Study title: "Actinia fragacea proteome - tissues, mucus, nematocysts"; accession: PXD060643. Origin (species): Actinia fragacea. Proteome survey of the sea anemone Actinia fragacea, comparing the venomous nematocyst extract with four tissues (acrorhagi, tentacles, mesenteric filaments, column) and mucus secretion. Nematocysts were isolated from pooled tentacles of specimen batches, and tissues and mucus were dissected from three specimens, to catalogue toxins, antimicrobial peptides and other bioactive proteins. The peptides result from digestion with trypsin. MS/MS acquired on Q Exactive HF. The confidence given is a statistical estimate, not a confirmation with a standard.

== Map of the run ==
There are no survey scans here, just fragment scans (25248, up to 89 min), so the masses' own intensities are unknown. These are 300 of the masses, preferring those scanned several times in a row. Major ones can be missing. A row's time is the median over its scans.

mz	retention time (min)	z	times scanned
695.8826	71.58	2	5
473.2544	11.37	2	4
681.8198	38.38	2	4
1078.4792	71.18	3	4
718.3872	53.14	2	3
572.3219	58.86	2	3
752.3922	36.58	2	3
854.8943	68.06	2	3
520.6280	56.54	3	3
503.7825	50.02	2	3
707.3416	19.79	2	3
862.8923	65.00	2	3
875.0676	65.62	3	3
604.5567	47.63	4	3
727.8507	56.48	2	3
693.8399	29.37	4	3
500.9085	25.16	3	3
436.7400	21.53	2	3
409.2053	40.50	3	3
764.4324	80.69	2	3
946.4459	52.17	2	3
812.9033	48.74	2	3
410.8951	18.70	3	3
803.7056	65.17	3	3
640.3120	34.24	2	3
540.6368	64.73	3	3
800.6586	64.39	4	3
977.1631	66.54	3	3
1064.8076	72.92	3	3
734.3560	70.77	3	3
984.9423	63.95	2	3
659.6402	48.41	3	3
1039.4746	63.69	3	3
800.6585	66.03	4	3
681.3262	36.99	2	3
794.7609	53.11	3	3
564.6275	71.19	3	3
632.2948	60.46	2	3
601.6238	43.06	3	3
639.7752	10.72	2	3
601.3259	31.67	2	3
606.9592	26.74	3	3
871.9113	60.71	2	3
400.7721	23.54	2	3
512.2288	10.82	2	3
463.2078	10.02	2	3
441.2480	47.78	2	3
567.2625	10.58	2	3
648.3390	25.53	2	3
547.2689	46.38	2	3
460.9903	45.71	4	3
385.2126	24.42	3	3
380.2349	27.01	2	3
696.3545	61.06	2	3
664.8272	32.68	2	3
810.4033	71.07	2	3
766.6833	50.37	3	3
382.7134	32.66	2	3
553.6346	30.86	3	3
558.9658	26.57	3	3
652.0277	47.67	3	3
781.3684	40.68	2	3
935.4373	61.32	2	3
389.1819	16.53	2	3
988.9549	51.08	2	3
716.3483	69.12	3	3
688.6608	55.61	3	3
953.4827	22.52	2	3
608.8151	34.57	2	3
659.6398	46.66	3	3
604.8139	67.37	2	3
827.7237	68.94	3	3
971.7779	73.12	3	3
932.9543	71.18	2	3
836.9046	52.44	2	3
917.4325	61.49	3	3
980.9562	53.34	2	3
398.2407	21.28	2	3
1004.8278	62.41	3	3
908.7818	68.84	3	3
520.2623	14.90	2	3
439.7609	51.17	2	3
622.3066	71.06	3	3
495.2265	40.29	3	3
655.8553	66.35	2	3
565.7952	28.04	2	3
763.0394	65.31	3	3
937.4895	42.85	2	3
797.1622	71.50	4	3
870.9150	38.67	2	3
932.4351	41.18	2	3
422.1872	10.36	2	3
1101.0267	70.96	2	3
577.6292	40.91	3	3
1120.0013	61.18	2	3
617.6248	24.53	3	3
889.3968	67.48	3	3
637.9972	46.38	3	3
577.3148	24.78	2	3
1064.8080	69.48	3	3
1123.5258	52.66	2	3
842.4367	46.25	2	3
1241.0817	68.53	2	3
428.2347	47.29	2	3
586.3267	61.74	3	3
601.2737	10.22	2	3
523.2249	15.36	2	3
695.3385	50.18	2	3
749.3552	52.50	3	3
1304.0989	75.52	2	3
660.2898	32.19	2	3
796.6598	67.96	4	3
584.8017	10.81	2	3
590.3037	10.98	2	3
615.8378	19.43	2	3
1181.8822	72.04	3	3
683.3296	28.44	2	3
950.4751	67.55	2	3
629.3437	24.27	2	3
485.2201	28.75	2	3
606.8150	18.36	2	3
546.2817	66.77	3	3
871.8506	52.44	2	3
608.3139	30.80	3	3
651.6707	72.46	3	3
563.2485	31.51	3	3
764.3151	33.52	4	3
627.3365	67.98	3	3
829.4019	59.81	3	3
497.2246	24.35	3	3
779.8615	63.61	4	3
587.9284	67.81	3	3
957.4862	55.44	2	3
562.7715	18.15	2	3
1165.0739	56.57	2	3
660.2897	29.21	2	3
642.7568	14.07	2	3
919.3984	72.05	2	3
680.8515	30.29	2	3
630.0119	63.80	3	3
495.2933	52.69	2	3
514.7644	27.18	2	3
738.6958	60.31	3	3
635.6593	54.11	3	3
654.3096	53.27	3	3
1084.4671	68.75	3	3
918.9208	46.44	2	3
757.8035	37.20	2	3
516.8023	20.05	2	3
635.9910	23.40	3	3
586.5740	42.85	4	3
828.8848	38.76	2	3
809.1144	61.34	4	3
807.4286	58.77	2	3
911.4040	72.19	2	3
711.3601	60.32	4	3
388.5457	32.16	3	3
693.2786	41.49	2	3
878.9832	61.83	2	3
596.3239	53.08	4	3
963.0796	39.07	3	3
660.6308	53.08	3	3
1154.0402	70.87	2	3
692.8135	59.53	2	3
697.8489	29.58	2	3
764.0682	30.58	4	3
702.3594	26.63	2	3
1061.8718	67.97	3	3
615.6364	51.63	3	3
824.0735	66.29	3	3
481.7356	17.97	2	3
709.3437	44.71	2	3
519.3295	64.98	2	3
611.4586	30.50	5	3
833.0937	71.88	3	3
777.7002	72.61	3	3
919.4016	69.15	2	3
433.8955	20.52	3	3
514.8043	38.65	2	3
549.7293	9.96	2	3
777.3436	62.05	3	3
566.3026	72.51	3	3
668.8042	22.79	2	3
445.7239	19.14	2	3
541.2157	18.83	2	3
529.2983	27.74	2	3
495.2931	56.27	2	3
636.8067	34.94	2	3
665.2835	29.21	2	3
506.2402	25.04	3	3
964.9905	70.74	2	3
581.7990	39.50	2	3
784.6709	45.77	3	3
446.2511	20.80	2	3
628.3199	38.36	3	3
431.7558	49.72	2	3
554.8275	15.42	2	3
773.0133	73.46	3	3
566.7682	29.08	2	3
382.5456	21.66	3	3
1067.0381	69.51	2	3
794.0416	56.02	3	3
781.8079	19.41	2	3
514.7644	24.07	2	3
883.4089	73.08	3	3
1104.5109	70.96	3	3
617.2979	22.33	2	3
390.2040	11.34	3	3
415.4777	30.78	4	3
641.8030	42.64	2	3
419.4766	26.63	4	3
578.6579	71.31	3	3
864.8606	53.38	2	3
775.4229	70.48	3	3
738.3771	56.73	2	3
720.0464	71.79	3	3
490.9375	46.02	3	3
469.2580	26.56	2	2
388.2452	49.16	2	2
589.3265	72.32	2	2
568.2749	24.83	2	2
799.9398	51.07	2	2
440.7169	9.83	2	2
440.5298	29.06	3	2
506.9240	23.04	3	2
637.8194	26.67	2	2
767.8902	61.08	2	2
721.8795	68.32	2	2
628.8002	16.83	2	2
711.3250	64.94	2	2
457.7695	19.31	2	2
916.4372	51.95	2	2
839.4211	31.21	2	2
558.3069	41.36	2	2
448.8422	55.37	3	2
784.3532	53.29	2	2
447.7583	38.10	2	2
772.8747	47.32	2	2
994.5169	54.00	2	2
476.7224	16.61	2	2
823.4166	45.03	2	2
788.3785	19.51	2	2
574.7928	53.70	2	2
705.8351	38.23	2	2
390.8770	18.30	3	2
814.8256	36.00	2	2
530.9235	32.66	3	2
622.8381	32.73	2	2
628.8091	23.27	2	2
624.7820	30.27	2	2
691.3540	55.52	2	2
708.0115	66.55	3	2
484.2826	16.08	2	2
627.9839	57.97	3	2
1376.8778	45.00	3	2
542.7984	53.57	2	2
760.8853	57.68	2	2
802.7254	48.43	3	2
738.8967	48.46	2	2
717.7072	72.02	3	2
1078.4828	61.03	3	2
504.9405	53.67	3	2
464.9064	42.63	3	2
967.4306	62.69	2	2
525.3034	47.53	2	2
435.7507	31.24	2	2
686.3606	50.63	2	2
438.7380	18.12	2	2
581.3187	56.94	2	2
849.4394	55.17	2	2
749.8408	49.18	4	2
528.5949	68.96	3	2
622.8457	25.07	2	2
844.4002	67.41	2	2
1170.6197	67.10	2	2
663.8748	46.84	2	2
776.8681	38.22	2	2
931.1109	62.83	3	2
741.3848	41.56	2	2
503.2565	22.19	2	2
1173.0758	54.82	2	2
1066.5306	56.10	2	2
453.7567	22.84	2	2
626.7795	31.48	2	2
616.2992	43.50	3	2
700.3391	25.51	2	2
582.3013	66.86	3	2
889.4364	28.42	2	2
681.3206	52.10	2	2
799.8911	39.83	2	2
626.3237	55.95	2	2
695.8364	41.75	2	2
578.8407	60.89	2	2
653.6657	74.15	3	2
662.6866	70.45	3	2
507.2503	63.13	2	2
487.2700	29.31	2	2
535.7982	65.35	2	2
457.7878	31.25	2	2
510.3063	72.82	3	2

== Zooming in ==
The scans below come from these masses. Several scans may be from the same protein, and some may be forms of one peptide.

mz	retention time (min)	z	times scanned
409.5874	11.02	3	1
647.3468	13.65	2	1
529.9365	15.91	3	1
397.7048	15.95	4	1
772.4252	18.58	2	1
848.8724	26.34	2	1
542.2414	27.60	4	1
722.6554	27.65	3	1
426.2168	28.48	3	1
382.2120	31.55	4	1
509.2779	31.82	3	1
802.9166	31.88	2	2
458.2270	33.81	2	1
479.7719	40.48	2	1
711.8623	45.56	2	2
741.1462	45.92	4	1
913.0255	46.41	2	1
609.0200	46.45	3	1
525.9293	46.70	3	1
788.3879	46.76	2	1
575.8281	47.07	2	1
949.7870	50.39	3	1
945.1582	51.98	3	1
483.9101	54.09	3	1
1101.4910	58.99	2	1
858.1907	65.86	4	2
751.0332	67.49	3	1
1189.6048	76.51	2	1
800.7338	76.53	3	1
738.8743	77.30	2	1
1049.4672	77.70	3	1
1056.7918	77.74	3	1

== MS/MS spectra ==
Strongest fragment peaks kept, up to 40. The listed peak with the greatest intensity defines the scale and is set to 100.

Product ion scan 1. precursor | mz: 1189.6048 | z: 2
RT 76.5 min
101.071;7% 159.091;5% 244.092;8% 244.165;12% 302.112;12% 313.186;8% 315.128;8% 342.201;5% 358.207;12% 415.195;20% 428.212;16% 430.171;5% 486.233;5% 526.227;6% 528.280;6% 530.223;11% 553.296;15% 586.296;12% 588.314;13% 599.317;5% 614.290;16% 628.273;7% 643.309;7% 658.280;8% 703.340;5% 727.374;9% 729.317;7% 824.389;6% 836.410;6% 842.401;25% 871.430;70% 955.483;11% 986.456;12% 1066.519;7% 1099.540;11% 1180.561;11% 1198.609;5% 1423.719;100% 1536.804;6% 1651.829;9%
Annotated peaks: 101.071 [Q immonium] | 159.091 [W immonium] | 244.092 [internal QD] | 244.165 [y2] | 302.112 [internal DW] | 313.186 [b3] | 315.128 [internal AQD] | 342.201 [internal LDI] | 358.207 [y3] | 415.195 [internal DWL] | 428.212 [b4] | 430.171 [internal QDW] | 528.280 [internal WLDI] | 530.223 [internal DWLD] | 553.296 [internal PQVLD] | 586.296 [a5] | 588.314 [y5] | 614.290 [b5] | 628.273 [internal PADMVN] | 703.340 [y6] | 727.374 [b6] | 824.389 [b7-H2O] | 842.401 [b7] | 871.430 [y8] | 955.483 [b8] | 986.456 [y9] | 1099.540 [y10] | 1198.609 [y11] | 1423.719 [y13] | 1536.804 [y14] | 1651.829 [y15]
Rank 1: LAQDWLDIPQVLDPADMVNPK
Certainty: high

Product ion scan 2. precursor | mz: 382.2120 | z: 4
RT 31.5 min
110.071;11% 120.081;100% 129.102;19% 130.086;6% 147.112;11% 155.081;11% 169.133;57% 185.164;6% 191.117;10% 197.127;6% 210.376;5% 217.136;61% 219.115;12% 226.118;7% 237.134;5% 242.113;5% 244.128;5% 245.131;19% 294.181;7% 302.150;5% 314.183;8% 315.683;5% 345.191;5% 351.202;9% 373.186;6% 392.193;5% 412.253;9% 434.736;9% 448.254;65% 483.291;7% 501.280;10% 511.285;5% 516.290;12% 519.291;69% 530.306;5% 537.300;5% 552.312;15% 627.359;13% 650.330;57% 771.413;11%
Annotated peaks: 110.071 [H immonium] | 120.081 [F immonium] | 129.102 [y1-H2O] | 130.086 [y1-NH3] | 147.112 [y1] | 191.117 [a2] | 219.115 [b2] | 242.113 [internal PGS] | 294.181 [internal PVP] | 314.183 [y5++] | 351.202 [internal PVPG] | 434.736 [y8++] | 530.306 [y4] | 627.359 [y5] | 771.413 [y7]
Rank 1: FADKPVPGSPFHVK
Certainty: fairly high

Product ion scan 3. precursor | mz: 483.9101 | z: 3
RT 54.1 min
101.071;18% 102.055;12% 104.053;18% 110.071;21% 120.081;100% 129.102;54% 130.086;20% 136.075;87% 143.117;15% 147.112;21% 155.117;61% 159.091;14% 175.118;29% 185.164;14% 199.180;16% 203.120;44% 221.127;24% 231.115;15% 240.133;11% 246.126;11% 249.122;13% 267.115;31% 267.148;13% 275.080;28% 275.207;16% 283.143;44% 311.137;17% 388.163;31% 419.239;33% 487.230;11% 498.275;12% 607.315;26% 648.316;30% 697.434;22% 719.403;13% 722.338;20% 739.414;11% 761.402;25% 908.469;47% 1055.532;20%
Annotated peaks: 101.071 [Q immonium] | 120.081 [F immonium] | 175.118 [y1] | 275.080 [b2] | 388.163 [b3] | 419.239 [y3] | 487.230 [b4] | 607.315 [y5] | 722.338 [y6]
Rank 1: NC(cam)IVQIDSTPFR
Certainty: high

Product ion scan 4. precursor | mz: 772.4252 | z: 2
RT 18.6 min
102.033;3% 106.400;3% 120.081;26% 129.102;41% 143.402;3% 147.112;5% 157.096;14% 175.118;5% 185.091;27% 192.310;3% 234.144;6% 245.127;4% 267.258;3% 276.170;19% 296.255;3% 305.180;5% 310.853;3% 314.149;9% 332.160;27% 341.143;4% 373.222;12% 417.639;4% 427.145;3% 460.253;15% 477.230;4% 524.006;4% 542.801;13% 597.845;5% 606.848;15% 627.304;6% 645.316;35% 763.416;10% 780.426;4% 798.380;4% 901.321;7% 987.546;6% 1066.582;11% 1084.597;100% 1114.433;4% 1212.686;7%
Annotated peaks: 120.081 [F immonium] | 129.102 [y1-H2O] | 147.112 [y1] | 157.096 [a2] | 185.091 [b2] | 234.144 [y2] | 245.127 [internal PF] | 276.170 [internal FK] | 305.180 [y3] | 314.149 [b3-H2O] | 332.160 [b3] | 341.143 [internal PAGD] | 373.222 [internal PFK] | 460.253 [b4] | 477.230 [y5] | 542.801 [y11++] | 597.845 [y12-H2O++] | 606.848 [y12++] | 627.304 [y7-H2O] | 645.316 [y7] | 763.416 [precursor-H2O++] | 987.546 [y10] | 1066.582 [y11-H2O] | 1084.597 [y11] | 1212.686 [y12]
Rank 1: SPFKPTIKPAGDASK
Certainty: high

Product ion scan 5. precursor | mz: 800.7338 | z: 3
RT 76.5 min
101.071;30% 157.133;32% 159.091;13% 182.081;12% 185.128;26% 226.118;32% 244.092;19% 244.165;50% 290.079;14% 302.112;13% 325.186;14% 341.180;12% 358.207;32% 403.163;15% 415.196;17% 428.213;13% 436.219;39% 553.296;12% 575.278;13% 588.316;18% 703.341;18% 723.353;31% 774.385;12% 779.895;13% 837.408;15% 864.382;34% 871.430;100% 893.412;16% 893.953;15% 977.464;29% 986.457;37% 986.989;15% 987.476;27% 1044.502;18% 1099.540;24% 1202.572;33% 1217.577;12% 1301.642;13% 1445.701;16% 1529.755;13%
Relative to scan 1, the neutral mass is about 21.98 Da heavier. Shared peaks include that scan's b4, y2, y3, y5, y6, y8, y9 and y10. Shifted by that mass: that scan's b7 to 864.382, b8 to 977.464.
Annotated peaks: 101.071 [Q immonium] | 157.133 [a2] | 159.091 [W immonium] | 185.128 [b2] | 226.118 [internal PQ] | 244.092 [internal QD] | 244.165 [y2] | 302.112 [internal DW] | 325.186 [internal PQV] | 341.180 [y3-NH3] | 358.207 [y3] | 415.196 [internal DWL] | 428.213 [b4] | 436.219 [y8++] | 553.296 [internal PQVLD] | 588.316 [y5] | 703.341 [y6] | 774.385 [y7] | 837.408 [y15++] | 864.382 [b7] | 871.430 [y8] | 893.953 [y16++] | 977.464 [b8] | 986.457 [y9] | 986.989 [y17++] | 1044.502 [y18++] | 1099.540 [y10] | 1202.572 [b10] | 1301.642 [b11] | 1529.755 [b13]
Rank 1: LAQDWLDIPQVLDPADMVNPK plus a sodium ion in place of a proton (+21.982 Da), site not determined
Certainty: fairly high

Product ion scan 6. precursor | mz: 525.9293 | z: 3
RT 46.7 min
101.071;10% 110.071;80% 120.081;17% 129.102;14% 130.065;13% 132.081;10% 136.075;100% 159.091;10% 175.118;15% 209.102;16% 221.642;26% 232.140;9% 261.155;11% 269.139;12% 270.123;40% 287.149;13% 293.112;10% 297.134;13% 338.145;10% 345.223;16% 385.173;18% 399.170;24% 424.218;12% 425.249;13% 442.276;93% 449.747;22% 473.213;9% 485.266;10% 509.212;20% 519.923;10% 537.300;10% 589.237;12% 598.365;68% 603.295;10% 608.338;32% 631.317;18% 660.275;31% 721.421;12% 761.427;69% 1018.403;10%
Annotated peaks: 101.071 [a1] | 110.071 [H immonium] | 136.075 [Y immonium] | 159.091 [W immonium] | 175.118 [y1] | 209.102 [internal AH] | 221.642 [y4++] | 232.140 [y2] | 287.149 [a2] | 293.112 [internal YE] | 297.134 [b2-H2O] | 338.145 [internal EAH] | 345.223 [y3] | 399.170 [b6-H2O++] | 425.249 [y4-NH3] | 442.276 [y4] | 449.747 [y8++] | 485.266 [y9++] | 509.212 [b8-H2O++] | 519.923 [precursor-H2O+++] | 589.237 [b4-H2O] | 598.365 [y6] | 631.317 [y11++] | 660.275 [b5-H2O] | 761.427 [y7] | 1018.403 [b8-NH3]
Rank 1: QWYEAHYGVPLGR
Certainty: high

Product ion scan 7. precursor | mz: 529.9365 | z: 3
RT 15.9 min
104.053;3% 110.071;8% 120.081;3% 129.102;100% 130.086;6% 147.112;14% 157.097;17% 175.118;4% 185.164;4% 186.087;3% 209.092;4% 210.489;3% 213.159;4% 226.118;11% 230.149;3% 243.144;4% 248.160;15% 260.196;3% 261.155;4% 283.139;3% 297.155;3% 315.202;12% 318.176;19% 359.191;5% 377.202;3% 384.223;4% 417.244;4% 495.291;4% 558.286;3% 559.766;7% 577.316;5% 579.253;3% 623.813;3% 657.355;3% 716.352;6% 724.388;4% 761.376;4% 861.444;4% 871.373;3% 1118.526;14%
Annotated peaks: 110.071 [H immonium] | 120.081 [F immonium] | 129.102 [a2] | 130.086 [y1-NH3] | 147.112 [y1] | 157.097 [b2] | 186.087 [internal AN] | 230.149 [y2-H2O] | 243.144 [internal NK] | 248.160 [y2] | 359.191 [y3-H2O] | 377.202 [y3] | 559.766 [y9++] | 577.316 [y5] | 623.813 [y10++] | 716.352 [y12++] | 724.388 [y6] | 861.444 [y7] | 1118.526 [y9]
Rank 1: GVANKPC(cam)HFTVETK
Certainty: high

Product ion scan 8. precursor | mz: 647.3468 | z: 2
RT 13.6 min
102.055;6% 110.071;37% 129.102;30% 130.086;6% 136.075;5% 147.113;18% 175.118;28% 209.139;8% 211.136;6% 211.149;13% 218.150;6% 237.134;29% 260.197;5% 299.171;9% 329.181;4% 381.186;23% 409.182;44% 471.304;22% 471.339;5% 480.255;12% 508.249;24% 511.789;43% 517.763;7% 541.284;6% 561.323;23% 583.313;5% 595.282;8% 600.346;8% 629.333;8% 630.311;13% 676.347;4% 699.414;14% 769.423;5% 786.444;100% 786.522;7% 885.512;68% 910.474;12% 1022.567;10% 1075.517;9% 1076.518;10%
Annotated peaks: 102.055 [E immonium] | 110.071 [H immonium] | 175.118 [y1] | 209.139 [internal VH-CO] | 237.134 [internal VH] | 381.186 [a4] | 409.182 [b4] | 471.304 [y4] | 480.255 [a5] | 508.249 [b5] | 511.789 [y9++] | 561.323 [y10++] | 583.313 [y5-NH3] | 595.282 [b6] | 600.346 [y5] | 699.414 [y6] | 769.423 [y7-NH3] | 786.444 [y7] | 885.512 [y8] | 1022.567 [y9]
Rank 1: GDVHVSVEPAKR
Certainty: high

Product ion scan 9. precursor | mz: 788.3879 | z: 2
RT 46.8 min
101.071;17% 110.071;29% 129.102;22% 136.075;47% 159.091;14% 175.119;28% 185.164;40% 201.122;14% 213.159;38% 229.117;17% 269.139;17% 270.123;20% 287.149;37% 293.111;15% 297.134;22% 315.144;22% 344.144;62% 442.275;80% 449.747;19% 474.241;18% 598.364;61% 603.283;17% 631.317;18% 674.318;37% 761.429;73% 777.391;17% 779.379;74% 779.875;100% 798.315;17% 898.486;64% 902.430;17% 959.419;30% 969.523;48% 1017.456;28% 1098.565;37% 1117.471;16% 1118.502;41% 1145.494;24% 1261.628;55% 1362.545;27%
Same neutral mass as scan 6, at another charge and at about the same time. The peaks in common include scan 6's y1, y4, y6, y7, y8++ and y11++.
Annotated peaks: 101.071 [a1] | 110.071 [H immonium] | 136.075 [Y immonium] | 159.091 [W immonium] | 175.119 [y1] | 287.149 [a2] | 293.111 [internal YE] | 297.134 [b2-H2O] | 315.144 [b2] | 442.275 [y4] | 449.747 [y8++] | 598.364 [y6] | 631.317 [y11++] | 761.429 [y7] | 779.379 [precursor-H2O++] | 779.875 [precursor-NH3++] | 798.315 [b6-NH3] | 898.486 [y8] | 969.523 [y9] | 1098.565 [y10] | 1117.471 [b9-NH3] | 1261.628 [y11]
Rank 1: QWYEAHYGVPLGR
Certainty: high

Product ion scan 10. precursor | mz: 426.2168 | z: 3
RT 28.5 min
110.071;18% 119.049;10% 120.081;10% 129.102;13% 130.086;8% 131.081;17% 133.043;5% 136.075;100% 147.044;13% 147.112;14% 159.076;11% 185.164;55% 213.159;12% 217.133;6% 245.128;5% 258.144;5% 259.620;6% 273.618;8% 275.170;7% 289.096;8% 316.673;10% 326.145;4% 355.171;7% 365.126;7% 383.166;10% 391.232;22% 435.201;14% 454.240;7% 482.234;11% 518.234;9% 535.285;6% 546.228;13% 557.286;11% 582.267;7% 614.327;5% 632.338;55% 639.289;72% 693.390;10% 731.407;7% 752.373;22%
Annotated peaks: 110.071 [H immonium] | 120.081 [F immonium] | 129.102 [y1-H2O] | 130.086 [y1-NH3] | 136.075 [Y immonium] | 147.112 [y1] | 217.133 [internal PF-CO] | 245.128 [internal PF] | 273.618 [b5++] | 316.673 [y6++] | 326.145 [internal STH] | 383.166 [internal GSTH] | 391.232 [y3] | 518.234 [a5] | 535.285 [y5] | 546.228 [b5] | 557.286 [y11++] | 614.327 [y6-H2O] | 632.338 [y6] | 731.407 [y7]
Rank 1: YGSTHVPGSPFK
Certainty: high

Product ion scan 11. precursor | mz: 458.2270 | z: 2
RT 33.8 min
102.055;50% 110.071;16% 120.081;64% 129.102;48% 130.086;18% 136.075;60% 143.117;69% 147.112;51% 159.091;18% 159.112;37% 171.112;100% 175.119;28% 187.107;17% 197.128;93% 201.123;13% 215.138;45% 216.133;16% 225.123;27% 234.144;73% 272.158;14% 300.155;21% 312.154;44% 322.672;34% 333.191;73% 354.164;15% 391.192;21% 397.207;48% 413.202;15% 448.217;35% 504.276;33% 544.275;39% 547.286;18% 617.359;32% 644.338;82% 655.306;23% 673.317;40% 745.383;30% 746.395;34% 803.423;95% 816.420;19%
Annotated peaks: 102.055 [a1] | 120.081 [F immonium] | 129.102 [y1-H2O] | 130.086 [y1-NH3] | 136.075 [Y immonium] | 147.112 [y1] | 215.138 [a2] | 216.133 [y2-H2O] | 225.123 [b2-H2O] | 234.144 [y2] | 354.164 [b3-H2O] | 397.207 [y3] | 544.275 [y4] | 655.306 [y5-H2O] | 673.317 [y5]
Rank 1: ELEFYSK
Certainty: high
Probable co-eluting peptide: VATPVDWK (2+), giving 171.112 [b2] | 272.158 [b3] | 333.191 [y2] | 448.217 [y3] | 547.286 [y4] | 644.338 [y5] | 745.383 [y6] | 816.420 [y7]

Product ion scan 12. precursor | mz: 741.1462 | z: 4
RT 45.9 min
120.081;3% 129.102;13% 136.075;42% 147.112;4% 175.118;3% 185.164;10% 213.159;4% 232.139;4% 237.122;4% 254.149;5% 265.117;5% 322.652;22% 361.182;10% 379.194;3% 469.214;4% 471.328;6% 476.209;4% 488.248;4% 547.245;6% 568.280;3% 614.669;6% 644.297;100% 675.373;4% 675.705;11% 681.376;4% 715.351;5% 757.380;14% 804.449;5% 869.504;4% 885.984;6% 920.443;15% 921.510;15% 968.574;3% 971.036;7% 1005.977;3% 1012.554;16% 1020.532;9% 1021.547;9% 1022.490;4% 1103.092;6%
Annotated peaks: 136.075 [Y immonium] | 175.118 [y1] | 232.139 [y2] | 237.122 [internal TY-CO] | 254.149 [internal PGV] | 265.117 [internal TY] | 322.652 [y6++] | 361.182 [y3] | 379.194 [y7++] | 471.328 [b4] | 476.209 [y4] | 488.248 [internal PGVYA] | 547.245 [y5] | 614.669 [b17+++] | 644.297 [y6] | 681.376 [b19+++] | 757.380 [y7] | 804.449 [b15++] | 869.504 [b8] | 885.984 [b16++] | 920.443 [y8] | 968.574 [b9] | 971.036 [b18++] | 1012.554 [b19-H2O++] | 1103.092 [b20++]
Rank 1: KTIKPDSVVEEKPGVYAVTYLPADEGR
Certainty: high

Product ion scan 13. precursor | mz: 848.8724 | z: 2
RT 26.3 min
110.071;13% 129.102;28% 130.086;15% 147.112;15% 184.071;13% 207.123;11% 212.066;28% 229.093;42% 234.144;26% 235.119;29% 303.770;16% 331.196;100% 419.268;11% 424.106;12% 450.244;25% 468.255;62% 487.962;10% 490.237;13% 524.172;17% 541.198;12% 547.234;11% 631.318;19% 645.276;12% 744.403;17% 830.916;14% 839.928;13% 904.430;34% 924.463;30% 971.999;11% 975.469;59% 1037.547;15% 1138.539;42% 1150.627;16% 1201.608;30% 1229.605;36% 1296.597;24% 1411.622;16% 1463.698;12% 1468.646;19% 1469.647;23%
Annotated peaks: 110.071 [H immonium] | 129.102 [y1-H2O] | 130.086 [y1-NH3] | 147.112 [y1] | 207.123 [internal HP-CO] | 212.066 [b2-NH3] | 229.093 [b2] | 234.144 [y2] | 235.119 [internal HP] | 331.196 [y3] | 450.244 [y4-H2O] | 468.255 [y4] | 541.198 [b6-H2O] | 631.318 [y5] | 904.430 [y7] | 975.469 [y8] | 1138.539 [y9] | 1296.597 [y11] | 1411.622 [y12] | 1468.646 [y13] | 1469.647 [y13 13C]
Rank 1: NNGDGTYAC(pam)VYHPSK
Certainty: medium

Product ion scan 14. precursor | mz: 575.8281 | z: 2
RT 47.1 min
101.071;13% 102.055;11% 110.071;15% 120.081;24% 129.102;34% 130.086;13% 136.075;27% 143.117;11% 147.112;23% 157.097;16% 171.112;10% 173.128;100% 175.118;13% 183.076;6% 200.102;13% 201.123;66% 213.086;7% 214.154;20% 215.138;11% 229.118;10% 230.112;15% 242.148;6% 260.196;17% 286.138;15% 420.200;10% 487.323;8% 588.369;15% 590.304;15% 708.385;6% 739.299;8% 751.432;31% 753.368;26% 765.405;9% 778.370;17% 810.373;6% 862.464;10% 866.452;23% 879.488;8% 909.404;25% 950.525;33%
Annotated peaks: 101.071 [Q immonium] | 129.102 [y1-H2O] | 130.086 [y1-NH3] | 136.075 [Y immonium] | 143.117 [internal GI-CO] | 147.112 [y1] | 171.112 [internal GI] | 173.128 [a2] | 200.102 [internal AQ] | 201.123 [b2] | 260.196 [y2] | 487.323 [y5] | 588.369 [y6] | 751.432 [y7] | 778.370 [b8] | 862.464 [y8-NH3] | 879.488 [y8] | 950.525 [y9]
Rank 1: SIAQYTGGIIK
Certainty: high

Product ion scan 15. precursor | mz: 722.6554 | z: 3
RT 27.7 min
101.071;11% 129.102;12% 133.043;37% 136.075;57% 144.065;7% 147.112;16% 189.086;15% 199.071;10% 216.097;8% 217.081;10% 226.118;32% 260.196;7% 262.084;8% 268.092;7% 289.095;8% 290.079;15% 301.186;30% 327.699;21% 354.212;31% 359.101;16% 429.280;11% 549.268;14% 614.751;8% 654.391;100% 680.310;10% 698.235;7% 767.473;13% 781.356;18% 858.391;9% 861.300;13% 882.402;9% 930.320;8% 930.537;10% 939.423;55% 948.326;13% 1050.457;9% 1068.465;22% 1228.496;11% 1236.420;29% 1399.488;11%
Annotated peaks: 101.071 [Q immonium] | 129.102 [y1-H2O] | 133.043 [C(cam) immonium] | 136.075 [Y immonium] | 147.112 [y1] | 226.118 [internal PQ] | 289.095 [internal C(cam)Q] | 301.186 [y3] | 327.699 [y6++] | 354.212 [internal PQK] | 429.280 [y4] | 654.391 [y6] | 698.235 [b6] | 767.473 [y7] | 861.300 [b7] | 930.320 [b8-H2O] | 930.537 [y8] | 948.326 [b8] | 1236.420 [b10] | 1399.488 [b11]
Rank 1: DNDDHTYSC(cam)QYLPQKPGK
Certainty: high

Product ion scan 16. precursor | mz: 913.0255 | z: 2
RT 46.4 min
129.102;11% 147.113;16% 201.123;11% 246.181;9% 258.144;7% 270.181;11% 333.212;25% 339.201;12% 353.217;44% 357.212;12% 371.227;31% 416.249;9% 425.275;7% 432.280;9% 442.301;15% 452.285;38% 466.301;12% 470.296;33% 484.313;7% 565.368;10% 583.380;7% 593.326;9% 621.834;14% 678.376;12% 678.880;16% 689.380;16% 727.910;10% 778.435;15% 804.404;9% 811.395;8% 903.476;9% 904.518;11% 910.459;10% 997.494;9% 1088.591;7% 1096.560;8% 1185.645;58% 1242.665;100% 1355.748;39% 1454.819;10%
Annotated peaks: 129.102 [y1-H2O] | 147.113 [y1] | 201.123 [internal VT] | 246.181 [y2] | 258.144 [internal GVT] | 270.181 [b3] | 333.212 [y3] | 353.217 [b4-H2O] | 357.212 [internal GVTV] | 371.227 [b4] | 432.280 [y4] | 442.301 [a5] | 452.285 [b5-H2O] | 470.296 [b5] | 565.368 [b6-H2O] | 583.380 [b6] | 593.326 [y11++] | 621.834 [y12++] | 678.376 [y13++] | 678.880 [y13++ 13C] | 689.380 [y6] | 727.910 [y14++] | 778.435 [y15++] | 804.404 [y7] | 903.476 [y8] | 904.518 [precursor-NH3++] | 1088.591 [y10] | 1185.645 [y11] | 1242.665 [y12] | 1355.748 [y13] | 1454.819 [y14]
Rank 1: LGVTVIGPGKVDQEVSVK
Certainty: high

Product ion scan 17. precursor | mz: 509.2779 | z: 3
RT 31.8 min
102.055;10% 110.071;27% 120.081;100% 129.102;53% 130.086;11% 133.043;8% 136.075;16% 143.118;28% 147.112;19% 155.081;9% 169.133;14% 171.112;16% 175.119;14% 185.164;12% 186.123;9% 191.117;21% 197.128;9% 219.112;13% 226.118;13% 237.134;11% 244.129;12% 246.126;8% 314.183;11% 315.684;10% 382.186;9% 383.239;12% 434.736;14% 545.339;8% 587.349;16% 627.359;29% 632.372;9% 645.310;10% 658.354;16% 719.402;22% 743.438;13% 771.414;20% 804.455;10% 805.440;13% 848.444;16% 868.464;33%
Same neutral mass as scan 2, at another charge and at about the same time. Shared peaks include scan 2's b2, y1, y5, y5++, y7 and y8++.
Annotated peaks: 110.071 [H immonium] | 120.081 [F immonium] | 129.102 [y1-H2O] | 130.086 [y1-NH3] | 147.112 [y1] | 155.081 [internal PG] | 169.133 [internal PV-CO] | 191.117 [a2] | 197.128 [internal PV] | 219.112 [b2] | 237.134 [internal HV] | 244.129 [internal DK] | 314.183 [y5++] | 382.186 [internal PFH] | 383.239 [y3] | 434.736 [y8++] | 627.359 [y5] | 658.354 [b6] | 771.414 [y7] | 868.464 [y8]
Rank 1: FADKPVPGSPFHVK
Certainty: fairly high

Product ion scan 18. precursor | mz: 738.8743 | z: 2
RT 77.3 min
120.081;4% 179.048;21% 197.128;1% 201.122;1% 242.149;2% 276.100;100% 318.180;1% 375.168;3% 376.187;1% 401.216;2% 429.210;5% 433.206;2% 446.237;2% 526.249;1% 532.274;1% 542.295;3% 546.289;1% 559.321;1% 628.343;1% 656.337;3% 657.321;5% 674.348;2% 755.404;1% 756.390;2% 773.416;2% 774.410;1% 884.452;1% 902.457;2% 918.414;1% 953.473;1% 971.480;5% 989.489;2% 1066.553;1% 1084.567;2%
Annotated peaks: 120.081 [F immonium] | 179.048 [y1] | 197.128 [internal VP] | 201.122 [internal SI] | 242.149 [b2] | 276.100 [y2] | 318.180 [internal LGF] | 375.168 [y3] | 376.187 [internal FLD] | 429.210 [b4-NH3] | 433.206 [internal GFLD] | 446.237 [b4] | 542.295 [b5-NH3] | 559.321 [b5] | 656.337 [b6-H2O] | 657.321 [b6-NH3] | 674.348 [b6] | 755.404 [b7-H2O] | 756.390 [b7-NH3] | 773.416 [b7] | 884.452 [b8-H2O] | 902.457 [b8] | 918.414 [y8] | 971.480 [b9-H2O] | 989.489 [b9] | 1084.567 [b10-H2O]
Rank 1: QLGFLDVESIVPC(cam)
Certainty: high

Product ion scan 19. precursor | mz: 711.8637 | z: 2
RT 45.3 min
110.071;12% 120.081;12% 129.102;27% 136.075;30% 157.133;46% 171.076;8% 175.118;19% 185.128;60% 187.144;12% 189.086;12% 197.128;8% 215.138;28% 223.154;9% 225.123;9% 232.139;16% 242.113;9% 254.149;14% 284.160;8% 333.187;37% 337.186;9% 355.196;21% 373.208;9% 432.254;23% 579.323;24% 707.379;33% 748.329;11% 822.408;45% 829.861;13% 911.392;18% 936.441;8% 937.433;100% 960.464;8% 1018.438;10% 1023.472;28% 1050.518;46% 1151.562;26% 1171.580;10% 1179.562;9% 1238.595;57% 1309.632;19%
Annotated peaks: 120.081 [F immonium] | 157.133 [a2] | 171.076 [internal ST-H2O] | 175.118 [y1] | 185.128 [b2] | 187.144 [internal TL-CO] | 189.086 [internal ST] | 197.128 [internal TL-H2O] | 215.138 [internal TL] | 232.139 [y2] | 254.149 [b3-H2O] | 333.187 [y3] | 355.196 [b4-H2O] | 373.208 [b4] | 432.254 [y4] | 579.323 [y5] | 707.379 [y6] | 822.408 [y7] | 937.433 [y8] | 1050.518 [y9] | 1151.562 [y10] | 1238.595 [y11] | 1309.632 [y12]
Rank 1: IASTLDDQFVTGR
Certainty: high

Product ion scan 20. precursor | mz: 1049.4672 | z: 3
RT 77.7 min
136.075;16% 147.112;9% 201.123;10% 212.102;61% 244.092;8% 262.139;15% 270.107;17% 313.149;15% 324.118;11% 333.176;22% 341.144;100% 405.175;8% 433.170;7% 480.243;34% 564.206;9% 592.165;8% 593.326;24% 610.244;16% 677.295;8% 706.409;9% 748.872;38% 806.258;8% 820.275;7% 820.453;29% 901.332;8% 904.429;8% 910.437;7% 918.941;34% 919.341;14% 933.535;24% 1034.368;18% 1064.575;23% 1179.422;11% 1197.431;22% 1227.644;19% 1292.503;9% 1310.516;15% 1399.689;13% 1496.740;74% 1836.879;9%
Annotated peaks: 136.075 [Y immonium] | 147.112 [y1] | 201.123 [a2] | 212.102 [internal PN] | 244.092 [internal NE] | 262.139 [y2] | 270.107 [internal PGD] | 333.176 [y3] | 341.144 [internal PNE] | 433.170 [internal PGDY] | 480.243 [y4] | 564.206 [internal PGDYM] | 593.326 [y5] | 610.244 [internal PNEPGD] | 677.295 [internal PGDYMI] | 706.409 [y6] | 748.872 [y13++] | 820.275 [b8] | 820.453 [y7] | 901.332 [b9-H2O] | 918.941 [y16++] | 919.341 [b9] | 933.535 [y8] | 1034.368 [b10] | 1064.575 [y9] | 1179.422 [b11-H2O] | 1197.431 [b11] | 1227.644 [y10] | 1292.503 [b12-H2O] | 1310.516 [b12] | 1399.689 [y12] | 1496.740 [y13] | 1836.879 [y16]
Rank 1: DLGDGSC(cam)DVDYIPNEPGDYMINILFADK
Certainty: high

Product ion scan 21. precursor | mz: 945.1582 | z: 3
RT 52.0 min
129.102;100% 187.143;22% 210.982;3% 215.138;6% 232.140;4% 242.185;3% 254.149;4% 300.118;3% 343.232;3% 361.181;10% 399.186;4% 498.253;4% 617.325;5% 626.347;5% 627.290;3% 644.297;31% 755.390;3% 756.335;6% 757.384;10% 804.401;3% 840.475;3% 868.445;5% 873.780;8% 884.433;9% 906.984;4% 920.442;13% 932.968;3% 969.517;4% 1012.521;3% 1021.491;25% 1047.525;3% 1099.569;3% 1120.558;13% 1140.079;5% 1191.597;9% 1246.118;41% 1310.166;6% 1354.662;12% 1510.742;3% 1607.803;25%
Relative to scan 12, this peptide measures about 128.10 Da lighter. Recurring here: that scan's y2, y3, y6, y7 and y8. Shifted by that mass, divided by the ion's charge: that scan's b4 to 343.232 (b3 here), b9 to 840.475 (b8 here), b18++ to 906.984 (b17++ here).
Annotated peaks: 187.143 [a2] | 215.138 [b2] | 232.140 [y2] | 242.185 [internal IK] | 254.149 [internal PGV] | 300.118 [internal PDS] | 343.232 [b3] | 361.181 [y3] | 399.186 [internal PDSV] | 498.253 [internal PDSVV] | 644.297 [y6] | 757.384 [y7] | 804.401 [y15++] | 840.475 [b8] | 868.445 [y16++] | 873.780 [y24+++] | 906.984 [b17++] | 920.442 [y8] | 932.968 [y17++] | 969.517 [b9] | 1021.491 [y9] | 1120.558 [y10] | 1140.079 [y21++] | 1191.597 [y11] | 1246.118 [y23++] | 1310.166 [y24++] | 1354.662 [y12] | 1510.742 [y14] | 1607.803 [y15]
Rank 1: TIKPDSVVEEKPGVYAVTYLPADEGR
Certainty: high

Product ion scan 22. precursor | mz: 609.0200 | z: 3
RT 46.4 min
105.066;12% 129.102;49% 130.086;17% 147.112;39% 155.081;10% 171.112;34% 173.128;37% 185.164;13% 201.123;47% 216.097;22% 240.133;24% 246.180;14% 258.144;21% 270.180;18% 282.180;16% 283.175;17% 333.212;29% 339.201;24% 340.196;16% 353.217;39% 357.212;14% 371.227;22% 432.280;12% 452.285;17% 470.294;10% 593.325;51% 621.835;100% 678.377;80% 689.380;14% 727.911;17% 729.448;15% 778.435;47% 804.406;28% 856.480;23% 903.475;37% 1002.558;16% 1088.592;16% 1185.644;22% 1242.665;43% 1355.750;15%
The same neutral mass as scan 16, at another charge and at about the same time. Shared peaks include scan 16's y11, y11++, y12, y12++, y13, y13++, y14++ and y15++.
Annotated peaks: 129.102 [y1-H2O] | 130.086 [y1-NH3] | 147.112 [y1] | 155.081 [internal GP] | 171.112 [b2] | 173.128 [internal VT-CO] | 201.123 [internal VT] | 240.133 [internal GVT-H2O] | 246.180 [y2] | 258.144 [internal GVT] | 270.180 [b3] | 283.175 [internal PGK] | 333.212 [y3] | 340.196 [internal GPGK] | 353.217 [b4-H2O] | 357.212 [internal GVTV] | 371.227 [b4] | 432.280 [y4] | 452.285 [b5-H2O] | 470.294 [b5] | 593.325 [y11++] | 621.835 [y12++] | 678.377 [y13++] | 689.380 [y6] | 727.911 [y14++] | 778.435 [y15++] | 804.406 [y7] | 856.480 [y17++] | 903.475 [y8] | 1088.592 [y10] | 1185.644 [y11] | 1242.665 [y12] | 1355.750 [y13]
Rank 1: LGVTVIGPGKVDQEVSVK
Certainty: high

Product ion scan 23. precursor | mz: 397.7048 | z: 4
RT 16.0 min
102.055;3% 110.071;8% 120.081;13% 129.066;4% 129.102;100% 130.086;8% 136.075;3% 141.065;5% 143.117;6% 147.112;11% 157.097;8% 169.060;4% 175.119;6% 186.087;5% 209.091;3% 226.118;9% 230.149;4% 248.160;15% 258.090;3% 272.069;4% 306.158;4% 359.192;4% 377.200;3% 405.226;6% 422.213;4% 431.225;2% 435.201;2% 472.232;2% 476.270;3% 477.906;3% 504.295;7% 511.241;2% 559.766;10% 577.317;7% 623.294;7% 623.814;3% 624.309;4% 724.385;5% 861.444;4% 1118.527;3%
The same neutral mass as scan 7, at another charge and at about the same time. Recurring here: that scan's y2, y3, y5, y6, y7, y9, y9++ and y10++.
Annotated peaks: 102.055 [E immonium] | 110.071 [H immonium] | 120.081 [F immonium] | 129.102 [a2] | 130.086 [y1-NH3] | 147.112 [y1] | 157.097 [b2] | 186.087 [internal AN] | 230.149 [y2-H2O] | 248.160 [y2] | 258.090 [internal PC(cam)] | 359.192 [y3-H2O] | 377.200 [y3] | 431.225 [y7++] | 476.270 [y4] | 477.906 [y12+++] | 511.241 [y8++] | 559.766 [y9++] | 577.317 [y5] | 623.814 [y10++] | 724.385 [y6] | 861.444 [y7] | 1118.527 [y9]
Rank 1: GVANKPC(cam)HFTVETK
Certainty: high

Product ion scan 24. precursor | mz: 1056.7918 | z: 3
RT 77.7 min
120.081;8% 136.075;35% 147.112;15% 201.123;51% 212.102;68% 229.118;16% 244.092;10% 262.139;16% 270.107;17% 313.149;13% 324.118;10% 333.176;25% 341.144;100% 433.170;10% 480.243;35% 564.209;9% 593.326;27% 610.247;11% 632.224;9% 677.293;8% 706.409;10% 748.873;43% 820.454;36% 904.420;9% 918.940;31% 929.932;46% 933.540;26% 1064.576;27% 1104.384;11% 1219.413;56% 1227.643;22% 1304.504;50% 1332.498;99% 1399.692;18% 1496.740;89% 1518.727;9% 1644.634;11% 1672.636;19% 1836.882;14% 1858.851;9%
Compared with scan 20, the neutral mass is about 21.97 Da heavier. The peaks in common include scan 20's y8, y9, y10, y12, y13, y13++, y16 and y16++. Moved by the same mass: scan 20's b11 to 1219.413, b12 to 1332.498.
Annotated peaks: 120.081 [F immonium] | 136.075 [Y immonium] | 147.112 [y1] | 201.123 [a2] | 212.102 [internal PN] | 229.118 [b2] | 244.092 [internal NE] | 262.139 [y2] | 270.107 [internal PGD] | 333.176 [y3] | 341.144 [internal PNE] | 433.170 [internal PGDY] | 480.243 [y4] | 564.209 [internal PGDYM] | 593.326 [y5] | 610.247 [internal PNEPGD] | 677.293 [internal PGDYMI] | 706.409 [y6] | 748.873 [y13++] | 820.454 [y7] | 918.940 [y16++] | 933.540 [y8] | 1064.576 [y9] | 1219.413 [b11] | 1227.643 [y10] | 1304.504 [a12] | 1332.498 [b12] | 1399.692 [y12] | 1496.740 [y13] | 1644.634 [a15] | 1672.636 [b15] | 1836.882 [y16]
Rank 1: DLGDGSC(cam)DVDYIPNEPGDYMINILFADK, carrying a sodium ion in place of a proton (+21.982 Da) at an undetermined site
Certainty: fairly high

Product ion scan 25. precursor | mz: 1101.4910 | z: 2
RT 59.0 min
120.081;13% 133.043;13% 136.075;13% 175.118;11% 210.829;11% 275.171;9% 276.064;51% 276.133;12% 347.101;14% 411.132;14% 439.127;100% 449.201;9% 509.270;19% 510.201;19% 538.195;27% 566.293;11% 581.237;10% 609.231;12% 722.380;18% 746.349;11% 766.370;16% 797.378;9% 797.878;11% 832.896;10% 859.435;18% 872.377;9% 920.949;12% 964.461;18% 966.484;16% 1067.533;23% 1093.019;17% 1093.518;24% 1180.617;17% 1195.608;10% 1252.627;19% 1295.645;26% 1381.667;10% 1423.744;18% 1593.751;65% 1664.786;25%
Annotated peaks: 120.081 [F immonium] | 133.043 [a1] | 136.075 [Y immonium] | 275.171 [y3] | 276.064 [b2] | 276.133 [internal FAG] | 411.132 [a3] | 439.127 [b3] | 449.201 [internal DYVA] | 509.270 [y5] | 510.201 [a4] | 538.195 [b4] | 581.237 [a5] | 609.231 [b5] | 722.380 [y7] | 797.378 [y15++] | 797.878 [y15++ 13C] | 832.896 [y16++] | 1195.608 [y11] | 1252.627 [y12] | 1381.667 [y13] | 1593.751 [y15] | 1664.786 [y16]
Rank 1: C(cam)DYVAPDEGPYNVNVSFAGK
Certainty: high

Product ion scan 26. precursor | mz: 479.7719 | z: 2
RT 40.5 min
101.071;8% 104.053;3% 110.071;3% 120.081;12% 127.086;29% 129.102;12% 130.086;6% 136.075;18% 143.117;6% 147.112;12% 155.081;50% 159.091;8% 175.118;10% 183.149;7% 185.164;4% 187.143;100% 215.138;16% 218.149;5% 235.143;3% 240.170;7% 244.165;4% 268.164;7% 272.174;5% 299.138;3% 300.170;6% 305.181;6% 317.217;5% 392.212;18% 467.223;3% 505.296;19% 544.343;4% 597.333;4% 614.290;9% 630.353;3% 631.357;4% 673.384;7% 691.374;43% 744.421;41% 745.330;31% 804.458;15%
Annotated peaks: 127.086 [a2] | 129.102 [y1-H2O] | 130.086 [y1-NH3] | 147.112 [y1] | 155.081 [b2] | 159.091 [W immonium] | 218.149 [y2] | 240.170 [a3] | 268.164 [b3] | 272.174 [internal IW-CO] | 300.170 [internal IW] | 305.181 [y3] | 392.212 [y4] | 505.296 [y5] | 597.333 [internal PIWLS] | 691.374 [y6] | 804.458 [y7]
Rank 1: GPIWLSSAK
Certainty: high
Probable co-eluting peptide: TLAENLGLK (2+), giving 215.138 [b2] | 317.217 [y3] | 544.343 [y5] | 673.384 [y6] | 744.421 [y7]

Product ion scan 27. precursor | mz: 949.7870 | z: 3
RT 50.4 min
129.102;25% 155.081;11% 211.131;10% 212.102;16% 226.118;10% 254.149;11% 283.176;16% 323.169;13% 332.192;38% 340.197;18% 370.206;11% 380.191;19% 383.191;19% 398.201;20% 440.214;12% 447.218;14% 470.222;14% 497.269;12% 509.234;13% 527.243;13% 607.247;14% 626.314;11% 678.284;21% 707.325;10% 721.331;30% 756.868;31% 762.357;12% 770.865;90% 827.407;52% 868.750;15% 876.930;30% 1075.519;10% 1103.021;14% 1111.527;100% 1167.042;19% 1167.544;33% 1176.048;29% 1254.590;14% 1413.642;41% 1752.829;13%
Annotated peaks: 129.102 [y1-H2O] | 155.081 [internal GP] | 212.102 [internal PN] | 226.118 [b3-H2O] | 254.149 [internal PGV] | 323.169 [b4-H2O] | 332.192 [y4] | 340.197 [internal PNK] | 370.206 [a5] | 380.191 [b5-H2O] | 383.191 [internal PGVE] | 398.201 [b5] | 440.214 [internal VEPN] | 447.218 [y5] | 470.222 [internal PSGVE] | 497.269 [b6] | 509.234 [internal PTYF] | 607.247 [y6] | 626.314 [b7] | 678.284 [y7] | 707.325 [y13++] | 868.750 [y25+++] | 1103.021 [y21-NH3++] | 1111.527 [y21++] | 1167.042 [y22-H2O++] | 1167.544 [y22-NH3++] | 1176.048 [y22++] | 1413.642 [y13] | 1752.829 [y16]
Rank 1: VSGPGVEPSGVEPNKPTYFNIAC(cam)DGAGK
Certainty: fairly high

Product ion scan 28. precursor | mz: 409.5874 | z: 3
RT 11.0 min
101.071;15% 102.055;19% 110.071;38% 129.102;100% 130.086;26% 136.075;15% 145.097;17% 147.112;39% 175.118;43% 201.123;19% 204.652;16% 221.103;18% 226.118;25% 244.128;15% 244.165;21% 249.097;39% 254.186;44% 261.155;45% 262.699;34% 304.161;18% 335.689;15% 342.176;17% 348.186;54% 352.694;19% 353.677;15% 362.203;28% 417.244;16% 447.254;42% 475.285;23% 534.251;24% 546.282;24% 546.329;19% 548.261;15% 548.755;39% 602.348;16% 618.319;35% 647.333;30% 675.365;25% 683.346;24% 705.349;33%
Annotated peaks: 102.055 [E immonium] | 129.102 [b2++] | 130.086 [y1-NH3] | 147.112 [y1] | 244.128 [y2-NH3] | 261.155 [y2] | 348.186 [y3] | 447.254 [y4] | 475.285 [b9-NH3++] | 546.329 [y5] | 675.365 [y6]
Rank 1: KKVPVEVVSNK
Certainty: high

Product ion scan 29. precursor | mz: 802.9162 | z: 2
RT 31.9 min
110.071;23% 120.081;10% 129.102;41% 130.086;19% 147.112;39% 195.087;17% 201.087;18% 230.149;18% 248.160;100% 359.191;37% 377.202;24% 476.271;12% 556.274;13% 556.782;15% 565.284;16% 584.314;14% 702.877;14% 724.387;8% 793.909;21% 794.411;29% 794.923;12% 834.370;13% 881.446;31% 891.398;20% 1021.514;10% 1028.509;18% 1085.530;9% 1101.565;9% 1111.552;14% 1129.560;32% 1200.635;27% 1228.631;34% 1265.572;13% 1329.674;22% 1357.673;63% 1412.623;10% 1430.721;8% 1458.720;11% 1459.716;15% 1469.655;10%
Annotated peaks: 120.081 [F immonium] | 129.102 [y1-H2O] | 130.086 [y1-NH3] | 147.112 [y1] | 201.087 [b2] | 230.149 [y2-H2O] | 248.160 [y2] | 359.191 [y3-H2O] | 377.202 [y3] | 476.271 [y4] | 556.274 [b10-H2O++] | 565.284 [b10++] | 584.314 [b5] | 702.877 [y12++] | 724.387 [y6] | 793.909 [precursor-H2O++] | 794.411 [precursor-H2O++ 13C] | 881.446 [b8] | 1021.514 [y9] | 1028.509 [b9] | 1101.565 [a10] | 1111.552 [b10-H2O] | 1129.560 [b10] | 1200.635 [a11] | 1228.631 [b11] | 1329.674 [a12] | 1357.673 [b12] | 1430.721 [a13] | 1458.720 [b13] | 1459.716 [b13 13C]
Rank 1: AEINRPAEFTVETK
Certainty: high

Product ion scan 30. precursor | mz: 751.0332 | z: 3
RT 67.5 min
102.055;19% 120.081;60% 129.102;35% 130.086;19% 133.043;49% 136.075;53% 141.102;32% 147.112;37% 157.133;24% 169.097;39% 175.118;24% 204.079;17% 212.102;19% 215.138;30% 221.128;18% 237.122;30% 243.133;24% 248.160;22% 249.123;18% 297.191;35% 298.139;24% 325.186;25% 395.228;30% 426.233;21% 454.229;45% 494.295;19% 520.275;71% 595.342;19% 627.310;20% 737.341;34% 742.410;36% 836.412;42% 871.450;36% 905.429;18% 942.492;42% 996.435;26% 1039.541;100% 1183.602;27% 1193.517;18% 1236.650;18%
Annotated peaks: 102.055 [E immonium] | 120.081 [F immonium] | 129.102 [y1-H2O] | 130.086 [y1-NH3] | 133.043 [C(cam) immonium] | 141.102 [internal PA-CO] | 147.112 [y1] | 169.097 [internal PA] | 212.102 [b3] | 215.138 [internal LE-CO] | 221.128 [internal FT-CO] | 243.133 [internal LE] | 248.160 [y2] | 249.123 [internal FT] | 297.191 [a4] | 298.139 [internal PAE] | 325.186 [b4] | 395.228 [y3] | 426.233 [a5] | 454.229 [b5] | 494.295 [y4] | 520.275 [y9++] | 595.342 [y5] | 737.341 [b8] | 742.410 [y6] | 836.412 [b9] | 871.450 [y7] | 942.492 [y8] | 996.435 [b10] | 1039.541 [y9] | 1183.602 [y11] | 1193.517 [b13-H2O]
Rank 1: GPGLEPEGVC(cam)AGSPAEFTVFTK isolated at M+1
Certainty: high

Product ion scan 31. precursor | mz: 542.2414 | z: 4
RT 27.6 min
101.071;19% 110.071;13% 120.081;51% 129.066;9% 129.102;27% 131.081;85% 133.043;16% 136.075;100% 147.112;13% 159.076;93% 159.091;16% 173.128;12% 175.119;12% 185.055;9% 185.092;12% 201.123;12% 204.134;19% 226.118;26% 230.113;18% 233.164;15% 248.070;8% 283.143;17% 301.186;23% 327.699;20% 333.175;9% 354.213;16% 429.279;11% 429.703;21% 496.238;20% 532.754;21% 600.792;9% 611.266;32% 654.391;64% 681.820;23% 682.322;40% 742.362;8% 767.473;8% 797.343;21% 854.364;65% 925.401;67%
The same neutral mass as scan 15, in a different charge state and at about the same time. The peaks in common include scan 15's y1, y3, y4, y6, y6++ and y7.
Annotated peaks: 101.071 [Q immonium] | 110.071 [H immonium] | 129.102 [y1-H2O] | 133.043 [C(cam) immonium] | 136.075 [Y immonium] | 147.112 [y1] | 204.134 [y2] | 301.186 [y3] | 327.699 [y6++] | 354.213 [internal PQK] | 429.279 [y4] | 654.391 [y6] | 767.473 [y7]
Rank 1: DNDDHTYSC(cam)QYLPQKPGK
Certainty: fairly high

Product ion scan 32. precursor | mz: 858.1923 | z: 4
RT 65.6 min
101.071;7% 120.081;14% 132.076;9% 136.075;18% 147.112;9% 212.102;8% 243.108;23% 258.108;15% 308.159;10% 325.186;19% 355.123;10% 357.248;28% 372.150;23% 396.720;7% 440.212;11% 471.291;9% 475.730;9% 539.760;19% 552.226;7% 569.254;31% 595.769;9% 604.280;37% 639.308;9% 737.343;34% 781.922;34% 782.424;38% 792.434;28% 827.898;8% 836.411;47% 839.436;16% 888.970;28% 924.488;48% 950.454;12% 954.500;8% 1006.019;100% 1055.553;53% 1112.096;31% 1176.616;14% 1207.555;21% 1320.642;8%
Annotated peaks: 101.071 [Q immonium] | 120.081 [F immonium] | 136.075 [Y immonium] | 147.112 [y1] | 212.102 [b2] | 243.108 [internal NQ] | 258.108 [internal QE] | 308.159 [b3-NH3] | 325.186 [b3] | 357.248 [y3] | 372.150 [internal NQE] | 396.720 [y7++] | 440.212 [b4] | 471.291 [y4] | 552.226 [b5-NH3] | 569.254 [b5] | 639.308 [internal PAVNQE] | 737.343 [b7] | 781.922 [y14++] | 782.424 [y14++ 13C] | 792.434 [y7] | 836.411 [b8] | 839.436 [y15++] | 888.970 [y16++] | 924.488 [y17++] | 950.454 [b9] | 954.500 [y26+++] | 1006.019 [y18++] | 1055.553 [y19++] | 1112.096 [y20++] | 1176.616 [y21++] | 1207.555 [b11] | 1320.642 [b12]
Rank 1: PNIDEPAVNQELVYAVDARPVEAFPSHNPIK
Certainty: low
Next best: NPIDEPAVNQELVYAVDARPVEAFPSHNPIK (very low)

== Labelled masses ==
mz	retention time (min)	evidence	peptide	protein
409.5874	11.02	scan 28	KKVPVEVVSNK	Filamin-A-like (A0A6P8IWE9)
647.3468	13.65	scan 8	GDVHVSVEPAKR	Filamin-A-like (A0A6P8IWE9)
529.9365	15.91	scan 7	GVANKPC(cam)HFTVETK	Filamin-A-like (A0A6P8IWE9)
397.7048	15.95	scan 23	GVANKPC(cam)HFTVETK	Filamin-A-like (A0A6P8IWE9)
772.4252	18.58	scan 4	SPFKPTIKPAGDASK	Filamin-A-like (A0A6P8IWE9)
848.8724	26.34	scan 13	NNGDGTYAC(pam)VYHPSK (uncertain)	Filamin-A-like (A0A6P8IWE9), if the peptide is right
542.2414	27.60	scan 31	DNDDHTYSC(cam)QYLPQKPGK	Filamin-A-like (A0A6P8IWE9)
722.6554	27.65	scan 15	DNDDHTYSC(cam)QYLPQKPGK	Filamin-A-like (A0A6P8IWE9)
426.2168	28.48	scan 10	YGSTHVPGSPFK	Filamin-A-like (A0A6P8IWE9)
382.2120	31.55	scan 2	FADKPVPGSPFHVK	Filamin-A-like (A0A6P8IWE9)
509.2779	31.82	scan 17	FADKPVPGSPFHVK	Filamin-A-like (A0A6P8IWE9)
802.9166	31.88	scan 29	AEINRPAEFTVETK	Filamin-A-like (A0A6P8IWE9)
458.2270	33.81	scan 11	ELEFYSK	40S ribosomal protein S8 (A0A6P8IUU3)
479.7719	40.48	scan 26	GPIWLSSAK	Deleted in malignant brain tumors 1 protein-like isoform X1 (A0A6P8H1H4)
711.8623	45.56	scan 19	IASTLDDQFVTGR	40S ribosomal protein S8 (A0A6P8IUU3)
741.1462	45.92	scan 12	KTIKPDSVVEEKPGVYAVTYLPADEGR	Filamin-A-like (A0A6P8IWE9)
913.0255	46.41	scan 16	LGVTVIGPGKVDQEVSVK	Filamin-A-like (A0A6P8IWE9)
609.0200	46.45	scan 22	LGVTVIGPGKVDQEVSVK	Filamin-A-like (A0A6P8IWE9)
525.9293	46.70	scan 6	QWYEAHYGVPLGR	40S ribosomal protein S8 (A0A6P8IUU3)
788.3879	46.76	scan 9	QWYEAHYGVPLGR	40S ribosomal protein S8 (A0A6P8IUU3)
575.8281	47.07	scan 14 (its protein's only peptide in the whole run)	SIAQYTGGIIK	Mitochondrial-processing peptidase subunit alpha (A0A6P8HJV6) (rests on one peptide)
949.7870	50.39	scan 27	VSGPGVEPSGVEPNKPTYFNIAC(cam)DGAGK	Filamin-A-like (A0A6P8IWE9)
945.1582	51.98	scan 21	TIKPDSVVEEKPGVYAVTYLPADEGR	Filamin-A-like (A0A6P8IWE9)
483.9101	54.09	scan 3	NC(cam)IVQIDSTPFR	40S ribosomal protein S8 (A0A6P8IUU3)
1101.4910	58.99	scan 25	C(cam)DYVAPDEGPYNVNVSFAGK	Filamin-A-like (A0A6P8IWE9)
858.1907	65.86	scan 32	PNIDEPAVNQELVYAVDARPVEAFPSHNPIK (only a guess)	-
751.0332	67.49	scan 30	GPGLEPEGVC(cam)AGSPAEFTVFTK isolated at M+1	Filamin-A-like (A0A6P8IWE9)
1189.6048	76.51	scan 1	LAQDWLDIPQVLDPADMVNPK	Filamin-A-like (A0A6P8IWE9)
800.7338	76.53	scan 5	LAQDWLDIPQVLDPADMVNPK with a sodium ion in place of a proton (+21.982 Da) (unlocalised)	Filamin-A-like (A0A6P8IWE9)
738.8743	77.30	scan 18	QLGFLDVESIVPC(cam)	Deleted in malignant brain tumors 1 protein-like isoform X1 (A0A6P8H1H4)
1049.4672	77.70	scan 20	DLGDGSC(cam)DVDYIPNEPGDYMINILFADK	Filamin-A-like (A0A6P8IWE9)
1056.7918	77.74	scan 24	DLGDGSC(cam)DVDYIPNEPGDYMINILFADK with a sodium ion in place of a proton (+21.982 Da); the site is not settled	Filamin-A-like (A0A6P8IWE9)

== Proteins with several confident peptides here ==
- Scans 1, 2, 4, 5, 7, 8, 10, 12, 15, 16, 17, 20, 21, 22, 23, 24, 25, 27, 28, 29, 30 and 31: 16 peptides of Filamin-A-like (LOC116305872, A0A6P8IWE9, Actinia tenebrosa). These scans cover residues 215-235, 301-336, 573-586, 660-681, 798-825, 918-929, 943-982, 1002-1021, 1146-1159, 1272-1298, 1409-1423, 1465-1475 and 1497-1510 of its 2923 residues. Scan 13 may belong here too.
- Scans 3, 6, 9, 11 and 19: 4 peptides of 40S ribosomal protein S8 (LOC116305119, A0A6P8IUU3, Actinia tenebrosa). These scans cover residues 99-123, 161-173 and 197-203 of its 211 residues.
- Scans 18 and 26: 2 peptides of Deleted in malignant brain tumors 1 protein-like isoform X1 (LOC116287703, A0A6P8H1H4, Actinia tenebrosa). These scans cover residues 354-366 and 483-491 of its 648 residues.